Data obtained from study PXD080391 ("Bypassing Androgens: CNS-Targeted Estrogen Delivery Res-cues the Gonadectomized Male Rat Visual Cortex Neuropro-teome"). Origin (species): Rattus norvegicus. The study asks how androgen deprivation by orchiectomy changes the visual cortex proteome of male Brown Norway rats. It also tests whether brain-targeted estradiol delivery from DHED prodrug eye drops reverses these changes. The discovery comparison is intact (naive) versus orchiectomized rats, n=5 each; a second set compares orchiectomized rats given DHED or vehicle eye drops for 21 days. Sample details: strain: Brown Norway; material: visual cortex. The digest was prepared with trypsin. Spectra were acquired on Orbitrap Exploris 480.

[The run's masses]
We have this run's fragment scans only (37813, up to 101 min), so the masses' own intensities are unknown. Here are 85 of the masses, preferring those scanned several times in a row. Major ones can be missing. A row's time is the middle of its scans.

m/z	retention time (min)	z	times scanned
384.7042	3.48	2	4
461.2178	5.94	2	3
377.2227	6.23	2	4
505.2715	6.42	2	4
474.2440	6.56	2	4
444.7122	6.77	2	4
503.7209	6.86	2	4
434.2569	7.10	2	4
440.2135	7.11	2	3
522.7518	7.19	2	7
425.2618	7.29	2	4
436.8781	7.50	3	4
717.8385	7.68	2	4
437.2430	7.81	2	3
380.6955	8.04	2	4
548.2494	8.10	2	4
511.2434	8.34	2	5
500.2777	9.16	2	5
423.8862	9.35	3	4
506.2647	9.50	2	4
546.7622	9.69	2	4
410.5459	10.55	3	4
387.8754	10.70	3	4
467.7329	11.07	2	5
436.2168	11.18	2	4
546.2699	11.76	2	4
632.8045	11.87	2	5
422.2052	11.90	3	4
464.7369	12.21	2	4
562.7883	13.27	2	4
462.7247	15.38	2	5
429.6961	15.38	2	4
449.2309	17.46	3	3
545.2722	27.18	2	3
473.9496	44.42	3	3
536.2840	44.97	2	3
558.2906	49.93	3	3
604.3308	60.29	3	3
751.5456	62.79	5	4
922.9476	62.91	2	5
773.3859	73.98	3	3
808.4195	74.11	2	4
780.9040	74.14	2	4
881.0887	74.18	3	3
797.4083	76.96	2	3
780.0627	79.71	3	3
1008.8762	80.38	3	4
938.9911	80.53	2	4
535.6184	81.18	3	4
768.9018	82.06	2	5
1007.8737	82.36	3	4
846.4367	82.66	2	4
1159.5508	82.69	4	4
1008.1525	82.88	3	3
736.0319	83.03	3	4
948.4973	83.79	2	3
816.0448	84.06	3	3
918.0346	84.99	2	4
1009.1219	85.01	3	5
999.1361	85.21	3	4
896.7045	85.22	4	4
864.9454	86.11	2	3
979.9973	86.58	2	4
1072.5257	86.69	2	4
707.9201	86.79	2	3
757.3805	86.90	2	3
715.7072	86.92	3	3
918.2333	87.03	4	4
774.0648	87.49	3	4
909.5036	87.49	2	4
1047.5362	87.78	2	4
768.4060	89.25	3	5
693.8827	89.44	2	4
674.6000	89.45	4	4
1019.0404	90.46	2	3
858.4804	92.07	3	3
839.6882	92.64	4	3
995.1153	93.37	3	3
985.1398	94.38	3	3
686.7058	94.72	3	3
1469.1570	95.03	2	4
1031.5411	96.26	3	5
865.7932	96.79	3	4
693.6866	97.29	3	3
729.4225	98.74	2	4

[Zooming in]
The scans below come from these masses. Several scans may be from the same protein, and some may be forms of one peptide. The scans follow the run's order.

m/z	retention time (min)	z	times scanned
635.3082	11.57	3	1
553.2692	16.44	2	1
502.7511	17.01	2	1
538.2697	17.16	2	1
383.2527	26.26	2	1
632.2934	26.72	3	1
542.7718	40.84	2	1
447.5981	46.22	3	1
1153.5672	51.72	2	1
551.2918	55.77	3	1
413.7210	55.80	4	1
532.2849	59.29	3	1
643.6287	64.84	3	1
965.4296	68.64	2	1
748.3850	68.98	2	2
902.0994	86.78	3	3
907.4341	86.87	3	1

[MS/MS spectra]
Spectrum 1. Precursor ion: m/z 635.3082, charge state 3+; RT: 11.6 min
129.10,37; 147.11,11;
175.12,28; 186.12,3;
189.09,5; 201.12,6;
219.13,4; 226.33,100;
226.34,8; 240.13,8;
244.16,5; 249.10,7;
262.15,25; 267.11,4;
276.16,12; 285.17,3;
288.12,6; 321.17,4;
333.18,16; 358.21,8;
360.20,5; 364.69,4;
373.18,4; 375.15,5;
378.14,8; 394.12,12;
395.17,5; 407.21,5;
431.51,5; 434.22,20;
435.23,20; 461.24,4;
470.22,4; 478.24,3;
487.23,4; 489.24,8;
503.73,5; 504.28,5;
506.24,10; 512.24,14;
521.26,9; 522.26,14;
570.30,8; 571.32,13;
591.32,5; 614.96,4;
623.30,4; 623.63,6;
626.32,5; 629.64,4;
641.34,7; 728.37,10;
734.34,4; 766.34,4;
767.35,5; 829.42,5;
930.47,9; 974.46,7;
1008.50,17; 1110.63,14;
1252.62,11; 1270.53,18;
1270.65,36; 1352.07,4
Ions assigned: 175.12 is y1, 504.28 is y4, 641.34 is y5, 321.17 is y5(2+), 728.37 is y6, 364.69 is y6(2+), 829.42 is y7, 930.47 is y8, 189.09 is b2, 974.46 is b8, 358.21 is y3-NH3, 521.26 is y9-H2O(2+), 629.64 is parent-NH3(3+)
Candidate: TSERENKETTSHETVR
P(correct): 90%
Alternatives: none found
Protein: Reticulon-3 (Rtn3, Q6RJR6)

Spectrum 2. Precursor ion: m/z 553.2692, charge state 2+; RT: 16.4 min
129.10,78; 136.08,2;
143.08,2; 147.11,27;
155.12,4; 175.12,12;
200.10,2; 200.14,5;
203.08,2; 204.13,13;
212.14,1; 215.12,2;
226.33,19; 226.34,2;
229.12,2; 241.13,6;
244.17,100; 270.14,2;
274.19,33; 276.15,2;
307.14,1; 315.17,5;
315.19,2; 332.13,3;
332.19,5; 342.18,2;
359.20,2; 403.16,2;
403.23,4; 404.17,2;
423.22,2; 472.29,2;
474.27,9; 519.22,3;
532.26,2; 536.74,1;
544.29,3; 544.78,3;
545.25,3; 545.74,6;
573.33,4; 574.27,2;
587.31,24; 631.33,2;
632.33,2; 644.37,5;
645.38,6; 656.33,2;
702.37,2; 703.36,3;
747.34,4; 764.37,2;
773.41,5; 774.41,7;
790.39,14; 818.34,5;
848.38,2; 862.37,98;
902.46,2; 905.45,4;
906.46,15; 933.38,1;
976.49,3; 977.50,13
Ions assigned: 147.11 is y1, 244.17 is y2, 519.22 is y4, 848.38 is y7, 359.20 is b3, 472.29 is b4, 587.31 is b5, 747.34 is b6, 862.37 is b7, 129.10 is y1-H2O, 241.13 is b2-NH3, 342.18 is b3-NH3, 229.12 is internal-LD
Candidate: TRTLDC[Carbamidomethyl]DPK
P(correct): 99%
Alternatives: none found
Protein: Glutamine synthetase (Glul, P09606)
Looks chimeric with: KAMEAVAAQGK [z=2] - 200.14 is b2, 204.13 is y2, 332.19 is y3, 403.23 is y4, 474.27 is y5, 573.33 is y6, 644.37 is y7, 773.41 is y8

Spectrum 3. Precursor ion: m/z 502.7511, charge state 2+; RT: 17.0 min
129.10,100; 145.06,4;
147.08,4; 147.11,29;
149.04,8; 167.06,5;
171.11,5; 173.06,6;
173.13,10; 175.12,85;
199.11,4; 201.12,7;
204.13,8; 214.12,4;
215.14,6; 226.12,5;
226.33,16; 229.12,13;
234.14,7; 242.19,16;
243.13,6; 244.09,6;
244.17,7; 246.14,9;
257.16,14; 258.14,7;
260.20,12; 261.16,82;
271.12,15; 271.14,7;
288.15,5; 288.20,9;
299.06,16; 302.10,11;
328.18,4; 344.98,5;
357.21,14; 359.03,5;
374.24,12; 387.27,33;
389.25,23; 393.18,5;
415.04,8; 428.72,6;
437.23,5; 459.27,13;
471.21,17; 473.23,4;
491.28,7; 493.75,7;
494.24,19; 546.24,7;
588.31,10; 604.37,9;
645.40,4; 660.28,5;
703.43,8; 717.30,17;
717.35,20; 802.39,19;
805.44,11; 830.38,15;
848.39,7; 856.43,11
Ions assigned: 175.12 is y1, 288.20 is y2, 459.27 is y4, 588.31 is y5, 717.35 is y6, 437.23 is y7(2+), 288.15 is b2, 546.24 is b4, 660.28 is b5, 717.30 is b6, 830.38 is b7, 856.43 is y7-NH3, 428.72 is y7-NH3(2+), 271.12 is b2-NH3, 802.39 is a7, 493.75 is parent-H2O(2+), 494.24 is parent-NH3(2+)
Candidate: MREENGLR
P(correct): 99%
Alternatives: none found
Protein: Glutamine synthetase (Glul, P09606)

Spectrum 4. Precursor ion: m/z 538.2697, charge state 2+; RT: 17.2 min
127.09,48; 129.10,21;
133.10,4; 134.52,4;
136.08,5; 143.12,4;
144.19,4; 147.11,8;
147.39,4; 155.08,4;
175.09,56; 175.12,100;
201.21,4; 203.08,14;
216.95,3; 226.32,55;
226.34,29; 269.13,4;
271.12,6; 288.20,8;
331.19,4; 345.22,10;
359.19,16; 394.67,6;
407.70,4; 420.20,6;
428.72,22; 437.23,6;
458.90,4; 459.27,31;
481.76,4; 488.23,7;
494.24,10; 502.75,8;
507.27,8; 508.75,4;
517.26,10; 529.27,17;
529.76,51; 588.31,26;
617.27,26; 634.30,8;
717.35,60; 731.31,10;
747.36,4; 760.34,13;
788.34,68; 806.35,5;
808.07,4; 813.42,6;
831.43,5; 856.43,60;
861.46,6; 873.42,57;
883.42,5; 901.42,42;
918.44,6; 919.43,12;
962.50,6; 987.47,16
Relative to scan 3, this peptide measures about 71.04 Da heavier. The peaks in common include that scan's y1, y2, y4, y5, y6 and y7(2+). Moved by the same mass: scan 3's b2 to 359.19 (b3 here), b4 to 617.27 (b5 here), b5 to 731.31 (b6 here), b6 to 788.34 (b7 here), b7 to 901.42 (b8 here).
Ions assigned: 175.12 is y1, 288.20 is y2, 345.22 is y3, 459.27 is y4, 588.31 is y5, 717.35 is y6, 437.23 is y7(2+), 502.75 is y8(2+), 203.08 is b2, 359.19 is b3, 488.23 is b4, 617.27 is b5, 731.31 is b6, 788.34 is b7, 394.67 is b7(2+), 901.42 is b8, 856.43 is y7-NH3, 428.72 is y7-NH3(2+), 987.47 is y8-NH3, 494.24 is y8-NH3(2+), 175.09 is a2, 331.19 is a3, 760.34 is a7, 873.42 is a8, 529.27 is parent-H2O(2+), 529.76 is parent-NH3(2+)
Candidate: AMREENGLR
P(correct): 99%
Alternatives: none found
Protein: Glutamine synthetase (Glul, P09606)

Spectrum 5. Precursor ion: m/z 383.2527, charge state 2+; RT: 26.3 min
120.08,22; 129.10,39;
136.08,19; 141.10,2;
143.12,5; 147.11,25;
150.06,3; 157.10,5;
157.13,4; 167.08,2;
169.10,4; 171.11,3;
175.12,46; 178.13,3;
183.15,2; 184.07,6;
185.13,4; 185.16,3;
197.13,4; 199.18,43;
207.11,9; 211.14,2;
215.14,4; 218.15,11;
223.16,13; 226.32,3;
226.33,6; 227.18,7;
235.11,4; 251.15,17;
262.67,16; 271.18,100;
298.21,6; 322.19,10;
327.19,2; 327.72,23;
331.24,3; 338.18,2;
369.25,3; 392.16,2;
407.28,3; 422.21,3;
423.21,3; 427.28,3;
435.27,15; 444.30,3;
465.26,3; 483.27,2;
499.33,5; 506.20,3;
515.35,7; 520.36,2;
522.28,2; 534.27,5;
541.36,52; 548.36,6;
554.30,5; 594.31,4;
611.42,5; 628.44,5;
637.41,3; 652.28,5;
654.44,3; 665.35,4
Ions assigned: 147.11 is y1, 218.15 is y2, 331.24 is y3, 515.35 is y5, 628.44 is y6, 251.15 is b2, 322.19 is b3, 435.27 is b4, 548.36 is b5, 129.10 is y1-H2O, 223.16 is a2, 407.28 is a4, 520.36 is a5
Candidate: HLAILAK
P(correct): 99%
Alternatives: none found
Protein: Thioredoxin domain-containing protein 9 (Txndc9, Q8K581)

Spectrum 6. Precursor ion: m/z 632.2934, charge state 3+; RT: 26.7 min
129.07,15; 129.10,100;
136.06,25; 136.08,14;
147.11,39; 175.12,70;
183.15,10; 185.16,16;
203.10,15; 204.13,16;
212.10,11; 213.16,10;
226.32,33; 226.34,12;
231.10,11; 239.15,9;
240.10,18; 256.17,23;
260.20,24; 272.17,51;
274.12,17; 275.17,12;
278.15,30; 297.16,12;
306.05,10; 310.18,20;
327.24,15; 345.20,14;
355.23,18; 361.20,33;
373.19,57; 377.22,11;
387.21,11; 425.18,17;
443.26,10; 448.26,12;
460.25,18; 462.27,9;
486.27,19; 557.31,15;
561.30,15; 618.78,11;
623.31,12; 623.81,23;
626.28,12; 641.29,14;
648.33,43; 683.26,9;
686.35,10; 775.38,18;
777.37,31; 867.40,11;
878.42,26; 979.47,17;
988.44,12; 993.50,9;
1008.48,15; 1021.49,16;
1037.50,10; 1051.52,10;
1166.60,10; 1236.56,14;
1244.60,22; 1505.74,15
Ions assigned: 175.12 is y1, 460.25 is y4, 561.30 is y5, 648.33 is y6, 777.37 is y7, 878.42 is y8, 979.47 is y9, 1236.56 is y11, 618.78 is y11(2+), 240.10 is b2-NH3, 425.18 is b4-H2O, 641.29 is b6-NH3, 626.28 is parent-NH3(3+)
Candidate: QQADKSPC[Carbamidomethyl]TTESTGLDR with an M+1 precursor
P(correct): 99%
Alternatives: none found
Protein: Reticulon-3 (Rtn3, Q6RJR6)

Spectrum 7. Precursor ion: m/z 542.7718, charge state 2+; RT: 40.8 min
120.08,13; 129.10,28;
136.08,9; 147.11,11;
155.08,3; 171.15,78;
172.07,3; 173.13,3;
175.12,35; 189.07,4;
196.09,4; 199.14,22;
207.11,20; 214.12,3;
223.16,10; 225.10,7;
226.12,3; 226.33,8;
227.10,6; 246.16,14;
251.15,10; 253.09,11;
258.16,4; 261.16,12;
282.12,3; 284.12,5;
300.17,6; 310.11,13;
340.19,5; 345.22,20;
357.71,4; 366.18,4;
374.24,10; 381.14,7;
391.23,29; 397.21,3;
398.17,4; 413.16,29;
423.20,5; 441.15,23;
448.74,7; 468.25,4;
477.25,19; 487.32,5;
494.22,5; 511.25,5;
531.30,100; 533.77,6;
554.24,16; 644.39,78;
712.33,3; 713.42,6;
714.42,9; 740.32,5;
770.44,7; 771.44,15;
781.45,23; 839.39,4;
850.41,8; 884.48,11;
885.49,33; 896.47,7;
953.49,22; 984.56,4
Ions assigned: 175.12 is y1, 246.16 is y2, 345.22 is y3, 531.30 is y4, 644.39 is y5, 781.45 is y6, 391.23 is y6(2+), 896.47 is y7, 448.74 is y7(2+), 953.49 is y8, 477.25 is y8(2+), 189.07 is b2, 441.15 is b4, 554.24 is b5, 740.32 is b6, 839.39 is b7, 468.25 is y8-H2O(2+), 413.16 is a4, 712.33 is a6, 533.77 is parent-H2O(2+), 223.16 is internal-HL-CO, 225.10 is internal-DH-CO, 251.15 is internal-HL, 253.09 is internal-DH, 300.17 is internal-LW, 310.11 is internal-GDH, 366.18 is internal-DHL, 423.20 is internal-GDHL
Candidate: MGDHLWVAR
P(correct): 99%
Alternatives: none found
Protein: Glutamine synthetase (Glul, P09606)
Looks chimeric with: VVNGPEILNK [z=2] - 147.11 is y1, 199.14 is b2, 261.16 is y2, 374.24 is y3, 487.32 is y4, 713.42 is y6, 770.44 is y7, 884.48 is y8

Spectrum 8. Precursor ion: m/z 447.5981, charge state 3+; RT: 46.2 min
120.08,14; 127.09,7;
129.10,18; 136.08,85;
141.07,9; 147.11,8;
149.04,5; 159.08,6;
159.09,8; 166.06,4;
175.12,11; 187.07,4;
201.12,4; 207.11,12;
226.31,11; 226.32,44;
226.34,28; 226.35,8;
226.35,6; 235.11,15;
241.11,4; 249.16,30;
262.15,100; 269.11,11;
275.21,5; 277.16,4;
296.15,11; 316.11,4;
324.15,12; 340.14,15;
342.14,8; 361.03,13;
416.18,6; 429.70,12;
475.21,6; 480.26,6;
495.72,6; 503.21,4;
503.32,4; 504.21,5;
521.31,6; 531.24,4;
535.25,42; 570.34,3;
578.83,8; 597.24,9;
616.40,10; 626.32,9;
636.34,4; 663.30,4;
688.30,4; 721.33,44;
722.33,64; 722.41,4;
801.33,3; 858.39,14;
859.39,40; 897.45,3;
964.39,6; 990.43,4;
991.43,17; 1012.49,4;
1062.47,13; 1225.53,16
Ions assigned: 147.11 is y1, 275.21 is y2, 503.32 is y4, 616.40 is y5, 416.18 is b4, 626.32 is b6, 129.10 is y1-H2O
Candidate: DGKDPLVLLDKK
P(correct): 90%
Alternatives: none found
Protein: Reticulon-3 (Rtn3, Q6RJR6)

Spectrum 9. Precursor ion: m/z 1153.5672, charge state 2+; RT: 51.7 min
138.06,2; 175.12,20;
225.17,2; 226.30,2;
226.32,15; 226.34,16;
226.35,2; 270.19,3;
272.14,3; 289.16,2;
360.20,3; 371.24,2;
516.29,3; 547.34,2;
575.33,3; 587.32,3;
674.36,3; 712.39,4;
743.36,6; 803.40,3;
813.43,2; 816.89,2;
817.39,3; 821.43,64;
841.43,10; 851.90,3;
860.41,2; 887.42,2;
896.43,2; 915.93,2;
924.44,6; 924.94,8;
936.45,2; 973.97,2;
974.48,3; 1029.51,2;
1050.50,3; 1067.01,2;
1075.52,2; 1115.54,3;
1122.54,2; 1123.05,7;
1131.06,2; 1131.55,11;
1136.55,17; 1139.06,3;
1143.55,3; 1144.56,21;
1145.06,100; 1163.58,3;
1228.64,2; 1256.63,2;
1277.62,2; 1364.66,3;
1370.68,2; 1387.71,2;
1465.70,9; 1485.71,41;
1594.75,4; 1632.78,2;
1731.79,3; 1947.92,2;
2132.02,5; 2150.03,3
Ions assigned: 175.12 is y1, 289.16 is y2, 360.20 is y3, 516.29 is y5, 587.32 is y6, 674.36 is y7, 821.43 is y8, 936.45 is y9, 1050.50 is y10, 1163.58 is y11, 1277.62 is y12, 1364.66 is y13, 1465.70 is y14, 1594.75 is y15, 1731.79 is y16, 2150.03 is y20, 1075.52 is y20(2+), 270.19 is b2, 371.24 is b3, 575.33 is b5, 712.39 is b6, 841.43 is b7, 1029.51 is b9, 1143.55 is b10, 1256.63 is b11, 1370.68 is b12, 1485.71 is b13, 743.36 is b13(2+), 1632.78 is b14, 816.89 is b14(2+), 860.41 is b15(2+), 924.44 is b17(2+), 973.97 is b18(2+), 2132.02 is b20, 272.14 is y2-NH3, 1067.01 is y20-NH3(2+), 851.90 is b15-NH3(2+), 887.42 is b16-NH3(2+), 915.93 is b17-NH3(2+), 547.34 is a5, 813.43 is a7, 1228.64 is a11, 1144.56 is parent-H2O(2+), 1145.06 is parent-NH3(2+), 817.39 is b14(2+) iso1, 924.94 is b17(2+) iso1, 974.48 is b18(2+) iso1
Candidate: RLTGFHETSNINDFSAGVANR
P(correct): 99%
Alternatives: none found
Protein: Glutamine synthetase (Glul, P09606)

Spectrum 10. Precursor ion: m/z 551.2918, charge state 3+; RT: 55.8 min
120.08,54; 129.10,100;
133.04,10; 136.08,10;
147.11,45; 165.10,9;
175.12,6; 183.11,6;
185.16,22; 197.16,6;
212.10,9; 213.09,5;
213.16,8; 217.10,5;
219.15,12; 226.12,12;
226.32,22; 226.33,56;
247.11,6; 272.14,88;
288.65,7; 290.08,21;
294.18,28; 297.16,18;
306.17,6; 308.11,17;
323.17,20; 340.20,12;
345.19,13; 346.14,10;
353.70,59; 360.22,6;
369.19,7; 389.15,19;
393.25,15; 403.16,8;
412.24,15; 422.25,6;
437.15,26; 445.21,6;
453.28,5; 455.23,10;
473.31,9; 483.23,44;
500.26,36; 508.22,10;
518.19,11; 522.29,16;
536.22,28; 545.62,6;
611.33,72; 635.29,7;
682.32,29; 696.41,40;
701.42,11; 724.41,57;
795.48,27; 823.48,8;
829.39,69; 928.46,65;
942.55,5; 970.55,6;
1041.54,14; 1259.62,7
Ions assigned: 147.11 is y1, 294.18 is y2, 393.25 is y3, 522.29 is y4, 682.32 is y5, 829.39 is y6, 928.46 is y7, 1041.54 is y8, 272.14 is b2, 369.19 is b3, 483.23 is b4, 611.33 is b5, 306.17 is b5(2+), 724.41 is b6, 823.48 is b7, 412.24 is b7(2+), 970.55 is b8, 1259.62 is b10, 129.10 is y1-H2O, 297.16 is b5-H2O(2+), 353.70 is b6-H2O(2+), 455.23 is a4, 696.41 is a6, 795.48 is a7, 942.55 is a8, 545.62 is parent-NH3(3+), 185.16 is internal-LV-CO, 212.10 is internal-PN, 213.09 is internal-DP, 213.16 is internal-LV, 290.08 is internal-C[Carbamidomethyl]E, 308.11 is internal-FC[Carbamidomethyl], 340.20 is internal-PNK, 389.15 is internal-C[Carbamidomethyl]EV, 437.15 is internal-FC[Carbamidomethyl]E, 453.28 is internal-PNKL, 536.22 is internal-VFC[Carbamidomethyl]E, 120.08 is F immonium, 133.04 is C(cam) immonium
Candidate: RDPNKLVFC[Carbamidomethyl]EVFK
P(correct): 99%
Alternatives: none found
Protein: Glutamine synthetase (Glul, P09606)

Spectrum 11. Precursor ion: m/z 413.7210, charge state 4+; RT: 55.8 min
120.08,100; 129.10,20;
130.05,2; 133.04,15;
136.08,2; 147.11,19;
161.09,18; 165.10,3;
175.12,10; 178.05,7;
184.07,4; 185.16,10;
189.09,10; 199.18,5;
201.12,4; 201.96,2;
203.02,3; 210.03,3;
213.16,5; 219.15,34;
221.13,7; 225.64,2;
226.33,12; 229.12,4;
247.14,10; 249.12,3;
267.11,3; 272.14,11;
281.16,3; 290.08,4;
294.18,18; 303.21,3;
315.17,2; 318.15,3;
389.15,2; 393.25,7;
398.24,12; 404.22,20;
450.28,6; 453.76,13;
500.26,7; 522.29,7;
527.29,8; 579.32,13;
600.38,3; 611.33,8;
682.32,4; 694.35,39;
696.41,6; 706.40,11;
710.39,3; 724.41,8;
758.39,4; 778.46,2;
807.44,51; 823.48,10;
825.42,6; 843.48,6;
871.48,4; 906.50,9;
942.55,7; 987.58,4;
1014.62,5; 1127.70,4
Same neutral mass as scan 10, in a different charge state and at about the same time. Recurring here: that scan's b5, b6, b7, y1, y2, y3, y4 and y5.
Ions assigned: 147.11 is y1, 294.18 is y2, 393.25 is y3, 522.29 is y4, 682.32 is y5, 272.14 is b2, 611.33 is b5, 724.41 is b6, 823.48 is b7, 129.10 is y1-H2O, 706.40 is b6-H2O, 696.41 is a6, 389.15 is internal-C[Carbamidomethyl]EV, 120.08 is F immonium, 133.04 is C(cam) immonium
Candidate: RDPNKLVFC[Carbamidomethyl]EVFK
P(correct): 99%
Alternatives: none found
Protein: Glutamine synthetase (Glul, P09606)
Looks chimeric with: STFVLDEFKR [z=3] - 175.12 is y1, 189.09 is b2, 303.21 is y2, 450.28 is y3, 579.32 is y4, 694.35 is y5, 807.44 is y6, 906.50 is y7

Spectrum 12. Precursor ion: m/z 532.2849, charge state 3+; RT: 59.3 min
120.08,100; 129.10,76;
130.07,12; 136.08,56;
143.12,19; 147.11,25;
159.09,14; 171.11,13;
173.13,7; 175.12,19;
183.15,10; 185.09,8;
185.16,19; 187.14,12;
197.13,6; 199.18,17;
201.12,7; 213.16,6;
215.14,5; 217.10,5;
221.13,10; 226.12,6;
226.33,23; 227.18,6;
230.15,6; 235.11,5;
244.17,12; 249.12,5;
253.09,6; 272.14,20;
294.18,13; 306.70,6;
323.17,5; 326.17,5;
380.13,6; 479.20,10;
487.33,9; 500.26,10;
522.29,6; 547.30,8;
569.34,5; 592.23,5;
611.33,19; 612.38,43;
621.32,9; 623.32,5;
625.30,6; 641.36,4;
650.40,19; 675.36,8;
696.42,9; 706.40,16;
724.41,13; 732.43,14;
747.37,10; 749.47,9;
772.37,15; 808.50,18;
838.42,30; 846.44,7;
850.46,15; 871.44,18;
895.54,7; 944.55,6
Against scan 10, this peptide measures about 57.02 Da lighter. The peaks in common include that scan's b2, b5, b6, y1, y2 and y4. Shifted by that mass: scan 10's y5 to 625.30, y6 to 772.37, y7 to 871.44.
Ions assigned: 147.11 is y1, 294.18 is y2, 197.13 is y3(2+), 522.29 is y4, 625.30 is y5, 772.37 is y6, 871.44 is y7, 272.14 is b2, 611.33 is b5, 724.41 is b6, 129.10 is y1-H2O, 706.40 is b6-H2O, 696.42 is a6, 380.13 is internal-FCE, 479.20 is internal-VFCE, 120.08 is F immonium
Candidate: RDPNKLVFCEVFK
P(correct): 99%
Alternatives: none found
Protein: Glutamine synthetase (Glul, P09606)

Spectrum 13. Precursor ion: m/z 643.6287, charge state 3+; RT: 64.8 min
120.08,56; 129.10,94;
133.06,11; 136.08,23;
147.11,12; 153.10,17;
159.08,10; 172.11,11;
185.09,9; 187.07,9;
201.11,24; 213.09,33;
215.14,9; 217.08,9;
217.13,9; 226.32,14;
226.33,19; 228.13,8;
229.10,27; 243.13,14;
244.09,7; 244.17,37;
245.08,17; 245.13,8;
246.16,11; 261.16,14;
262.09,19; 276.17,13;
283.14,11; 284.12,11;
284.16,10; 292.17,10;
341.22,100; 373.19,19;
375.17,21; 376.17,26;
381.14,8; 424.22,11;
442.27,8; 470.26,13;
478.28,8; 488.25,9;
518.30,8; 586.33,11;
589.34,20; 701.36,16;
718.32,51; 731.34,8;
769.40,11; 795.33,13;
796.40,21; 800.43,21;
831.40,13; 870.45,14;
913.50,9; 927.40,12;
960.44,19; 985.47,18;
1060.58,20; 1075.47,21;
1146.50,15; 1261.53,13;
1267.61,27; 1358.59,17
Ions assigned: 133.06 is y1, 261.16 is y2, 424.22 is y3, 796.40 is y6, 262.09 is b2, 375.17 is b3, 488.25 is b4, 731.34 is b6, 120.08 is F immonium, 136.08 is Y immonium
Candidate: TC[Carbamidomethyl]LLNETGDEPFQYKN
P(correct): 99%
Alternatives: none found
Protein: Glutamine synthetase (Glul, P09606)
Looks chimeric with: FKLEAPDADELPRSDFDPGQDTYQHPPK [z=5] - 147.11 is y1, 244.17 is y2, 276.17 is b2, 341.22 is y3, 478.28 is y4, 518.30 is b4, 589.34 is b5, 769.40 is y6, 870.45 is y7, 985.47 is y8, 1267.61 is y11

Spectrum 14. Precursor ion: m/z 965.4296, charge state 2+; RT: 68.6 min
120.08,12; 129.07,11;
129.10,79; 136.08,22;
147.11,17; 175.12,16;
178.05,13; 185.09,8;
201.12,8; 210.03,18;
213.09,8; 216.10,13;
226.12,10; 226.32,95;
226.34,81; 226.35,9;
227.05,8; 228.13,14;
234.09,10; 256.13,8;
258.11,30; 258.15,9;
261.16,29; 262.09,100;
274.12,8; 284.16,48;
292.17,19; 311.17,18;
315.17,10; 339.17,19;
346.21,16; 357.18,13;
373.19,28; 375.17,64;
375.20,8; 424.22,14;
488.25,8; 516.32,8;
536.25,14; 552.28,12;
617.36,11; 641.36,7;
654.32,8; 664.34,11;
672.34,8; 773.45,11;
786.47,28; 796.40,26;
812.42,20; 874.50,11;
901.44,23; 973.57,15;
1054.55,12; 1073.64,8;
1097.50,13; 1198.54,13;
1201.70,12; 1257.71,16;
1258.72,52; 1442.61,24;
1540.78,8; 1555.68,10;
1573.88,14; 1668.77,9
Relative to scan 13, this peptide measures about 0.98 Da heavier. Recurring here: scan 13's b2, b3, b4, y2, y3 and y6.
Ions assigned: 261.16 is y2, 424.22 is y3, 552.28 is y4, 796.40 is y6, 1097.50 is y9, 1198.54 is y10, 1442.61 is y12, 1555.68 is y13, 1668.77 is y14, 262.09 is b2, 375.17 is b3, 488.25 is b4, 234.09 is a2, 373.19 is internal-PFQ, 536.25 is internal-PFQY, 664.34 is internal-PFQYK, 120.08 is F immonium, 136.08 is Y immonium
Candidate: TC[Carbamidomethyl]LLN[Deamidated]ETGDEPFQYKN
P(correct): 98%
Alternatives: none found
Protein: Glutamine synthetase (Glul, P09606)

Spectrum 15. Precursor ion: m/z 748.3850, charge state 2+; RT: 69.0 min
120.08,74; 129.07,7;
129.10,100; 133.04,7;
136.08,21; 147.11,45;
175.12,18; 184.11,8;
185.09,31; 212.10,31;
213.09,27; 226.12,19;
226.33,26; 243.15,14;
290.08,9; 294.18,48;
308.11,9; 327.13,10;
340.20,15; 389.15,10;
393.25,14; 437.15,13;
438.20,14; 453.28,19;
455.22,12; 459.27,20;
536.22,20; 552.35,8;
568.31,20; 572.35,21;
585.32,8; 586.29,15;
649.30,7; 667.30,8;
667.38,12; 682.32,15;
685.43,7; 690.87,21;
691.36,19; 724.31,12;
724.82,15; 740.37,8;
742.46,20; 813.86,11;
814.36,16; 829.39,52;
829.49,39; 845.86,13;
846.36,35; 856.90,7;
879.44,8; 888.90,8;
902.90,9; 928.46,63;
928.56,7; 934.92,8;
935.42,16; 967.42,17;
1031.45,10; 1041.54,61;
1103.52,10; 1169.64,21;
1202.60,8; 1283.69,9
Relative to scan 10, the neutral mass is about 156.10 Da lighter. Shared peaks include scan 10's y1, y2, y3, y6, y7 and y8. Moved by the same mass: that scan's b3 to 213.09 (b2 here), b4 to 327.13 (b3 here), b5 to 455.22 (b4 here), b6 to 568.31 (b5 here), b7 to 667.38 (b6 here).
Ions assigned: 147.11 is y1, 294.18 is y2, 393.25 is y3, 829.39 is y6, 928.46 is y7, 1041.54 is y8, 1169.64 is y9, 585.32 is y9(2+), 1283.69 is y10, 690.87 is y11(2+), 213.09 is b2, 327.13 is b3, 455.22 is b4, 568.31 is b5, 667.38 is b6, 1103.52 is b9, 129.10 is y1-H2O, 438.20 is b4-NH3, 185.09 is a2, 184.11 is internal-PN-CO, 212.10 is internal-PN, 243.15 is internal-NK, 290.08 is internal-C[Carbamidomethyl]E, 308.11 is internal-FC[Carbamidomethyl], 340.20 is internal-PNK, 389.15 is internal-C[Carbamidomethyl]EV, 437.15 is internal-FC[Carbamidomethyl]E, 453.28 is internal-PNKL, 536.22 is internal-VFC[Carbamidomethyl]E, 552.35 is internal-PNKLV, 120.08 is F immonium, 133.04 is C(cam) immonium
Candidate: DPNKLVFC[Carbamidomethyl]EVFK
P(correct): 99%
Alternatives: none found
Protein: Glutamine synthetase (Glul, P09606)
Looks chimeric with: RVTNDARENEM[Oxidation]DENLEQVSGIIGNLR [z=4] - 175.12 is y1, 459.27 is y4, 572.35 is y5, 586.29 is b5, 685.43 is y6, 742.46 is y7, 829.49 is y8, 928.56 is y9

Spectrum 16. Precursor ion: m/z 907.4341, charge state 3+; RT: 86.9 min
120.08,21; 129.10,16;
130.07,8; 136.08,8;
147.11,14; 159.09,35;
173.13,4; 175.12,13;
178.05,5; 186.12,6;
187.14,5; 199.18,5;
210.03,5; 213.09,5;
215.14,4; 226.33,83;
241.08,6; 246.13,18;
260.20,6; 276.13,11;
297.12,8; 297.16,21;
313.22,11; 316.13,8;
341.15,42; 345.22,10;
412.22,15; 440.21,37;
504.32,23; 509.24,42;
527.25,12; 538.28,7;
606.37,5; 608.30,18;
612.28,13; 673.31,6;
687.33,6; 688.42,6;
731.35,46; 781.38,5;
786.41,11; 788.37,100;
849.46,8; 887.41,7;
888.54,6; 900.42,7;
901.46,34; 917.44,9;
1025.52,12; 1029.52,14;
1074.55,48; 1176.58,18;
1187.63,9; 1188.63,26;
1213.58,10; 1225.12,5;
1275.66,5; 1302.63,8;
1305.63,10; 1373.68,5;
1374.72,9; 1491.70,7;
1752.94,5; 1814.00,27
Ions assigned: 175.12 is y1, 345.22 is y3, 731.35 is y6, 788.37 is y7, 901.46 is y8, 1029.52 is y9, 1176.58 is y10, 1305.63 is y11, 1491.70 is y12, 215.14 is b2, 687.33 is b7, 786.41 is b8, 187.14 is a2, 297.16 is internal-PAQ, 612.28 is internal-PAQWE, 120.08 is F immonium, 159.09 is W immonium
Candidate: ITGTNAEVM[Oxidation]PAQWEFQIGPC[Carbamidomethyl]EGIR
P(correct): 95%
Alternatives: none found
Protein: Glutamine synthetase (Glul, P09606)

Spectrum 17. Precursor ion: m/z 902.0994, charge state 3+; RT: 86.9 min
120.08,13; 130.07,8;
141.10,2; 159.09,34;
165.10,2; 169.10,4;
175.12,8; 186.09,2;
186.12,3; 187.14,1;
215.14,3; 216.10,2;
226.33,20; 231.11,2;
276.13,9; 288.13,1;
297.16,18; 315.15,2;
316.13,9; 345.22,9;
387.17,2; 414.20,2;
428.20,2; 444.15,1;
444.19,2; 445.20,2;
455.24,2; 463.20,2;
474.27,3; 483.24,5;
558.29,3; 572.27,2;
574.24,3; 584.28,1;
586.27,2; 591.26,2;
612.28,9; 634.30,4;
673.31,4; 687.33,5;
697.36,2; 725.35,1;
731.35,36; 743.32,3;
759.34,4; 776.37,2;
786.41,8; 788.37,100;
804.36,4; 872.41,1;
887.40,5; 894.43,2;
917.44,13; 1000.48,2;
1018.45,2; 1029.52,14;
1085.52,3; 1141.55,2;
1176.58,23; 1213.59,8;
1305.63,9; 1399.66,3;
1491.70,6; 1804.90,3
Compared with scan 16, this peptide measures about 16.00 Da lighter. The peaks in common include scan 16's y1, y3, y6, y7, y9, y10, y11 and y12.
Ions assigned: 175.12 is y1, 345.22 is y3, 474.27 is y4, 634.30 is y5, 731.35 is y6, 788.37 is y7, 1029.52 is y9, 1176.58 is y10, 1305.63 is y11, 1491.70 is y12, 894.43 is y15(2+), 215.14 is b2, 558.29 is b6, 687.33 is b7, 917.44 is b9, 1085.52 is b11, 1213.59 is b12, 1399.66 is b13, 1000.48 is y17-H2O(2+), 187.14 is a2, 141.10 is internal-PA-CO, 169.10 is internal-PA, 186.09 is internal-NA, 276.13 is internal-FQ, 288.13 is internal-WE-CO, 297.16 is internal-PAQ, 315.15 is internal-QW, 316.13 is internal-WE, 414.20 is internal-NAEV, 428.20 is internal-MPAQ, 444.15 is internal-GPC[Carbamidomethyl]E, 444.19 is internal-QWE, 463.20 is internal-WEF, 483.24 is internal-PAQW, 591.26 is internal-QWEF, 612.28 is internal-PAQWE, 759.34 is internal-PAQWEF, 120.08 is F immonium, 159.09 is W immonium
Candidate: ITGTNAEVMPAQWEFQIGPC[Carbamidomethyl]EGIR
P(correct): 99%
Alternatives: none found
Protein: Glutamine synthetase (Glul, P09606)

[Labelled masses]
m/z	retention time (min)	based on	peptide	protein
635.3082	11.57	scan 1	TSERENKETTSHETVR	Rtn3
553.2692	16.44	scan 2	TRTLDC[Carbamidomethyl]DPK	Glul
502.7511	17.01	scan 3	MREENGLR	Glul
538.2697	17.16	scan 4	AMREENGLR	Glul
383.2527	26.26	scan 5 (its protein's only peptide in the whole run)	HLAILAK	Txndc9 (rests on one peptide)
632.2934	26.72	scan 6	QQADKSPC[Carbamidomethyl]TTESTGLDR with an M+1 precursor	Rtn3
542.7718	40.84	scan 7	MGDHLWVAR	Glul
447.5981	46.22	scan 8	DGKDPLVLLDKK	Rtn3
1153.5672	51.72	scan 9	RLTGFHETSNINDFSAGVANR	Glul
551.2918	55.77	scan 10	RDPNKLVFC[Carbamidomethyl]EVFK	Glul
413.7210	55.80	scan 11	RDPNKLVFC[Carbamidomethyl]EVFK	Glul
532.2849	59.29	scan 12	RDPNKLVFCEVFK	Glul
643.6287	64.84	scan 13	TC[Carbamidomethyl]LLNETGDEPFQYKN	Glul
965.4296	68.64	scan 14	TC[Carbamidomethyl]LLN[Deamidated]ETGDEPFQYKN	Glul
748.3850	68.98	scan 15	DPNKLVFC[Carbamidomethyl]EVFK	Glul
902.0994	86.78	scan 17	ITGTNAEVMPAQWEFQIGPC[Carbamidomethyl]EGIR	Glul
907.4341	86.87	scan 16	ITGTNAEVM[Oxidation]PAQWEFQIGPC[Carbamidomethyl]EGIR	Glul

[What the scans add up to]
- Scans 1, 6 and 8: 3 peptides of Reticulon-3 (Rtn3, Q6RJR6). These scans cover residues 96-107, 316-332 and 472-487 of its 940 residues.
- Scans 2, 3, 4, 7, 9, 10, 11, 12, 13, 14, 15, 16 and 17: 9 peptides of Glutamine synthetase (Glul, P09606). These scans cover residues 44-52, 91-103, 190-222, 260-268, 299-319 and 358-373 of its 373 residues.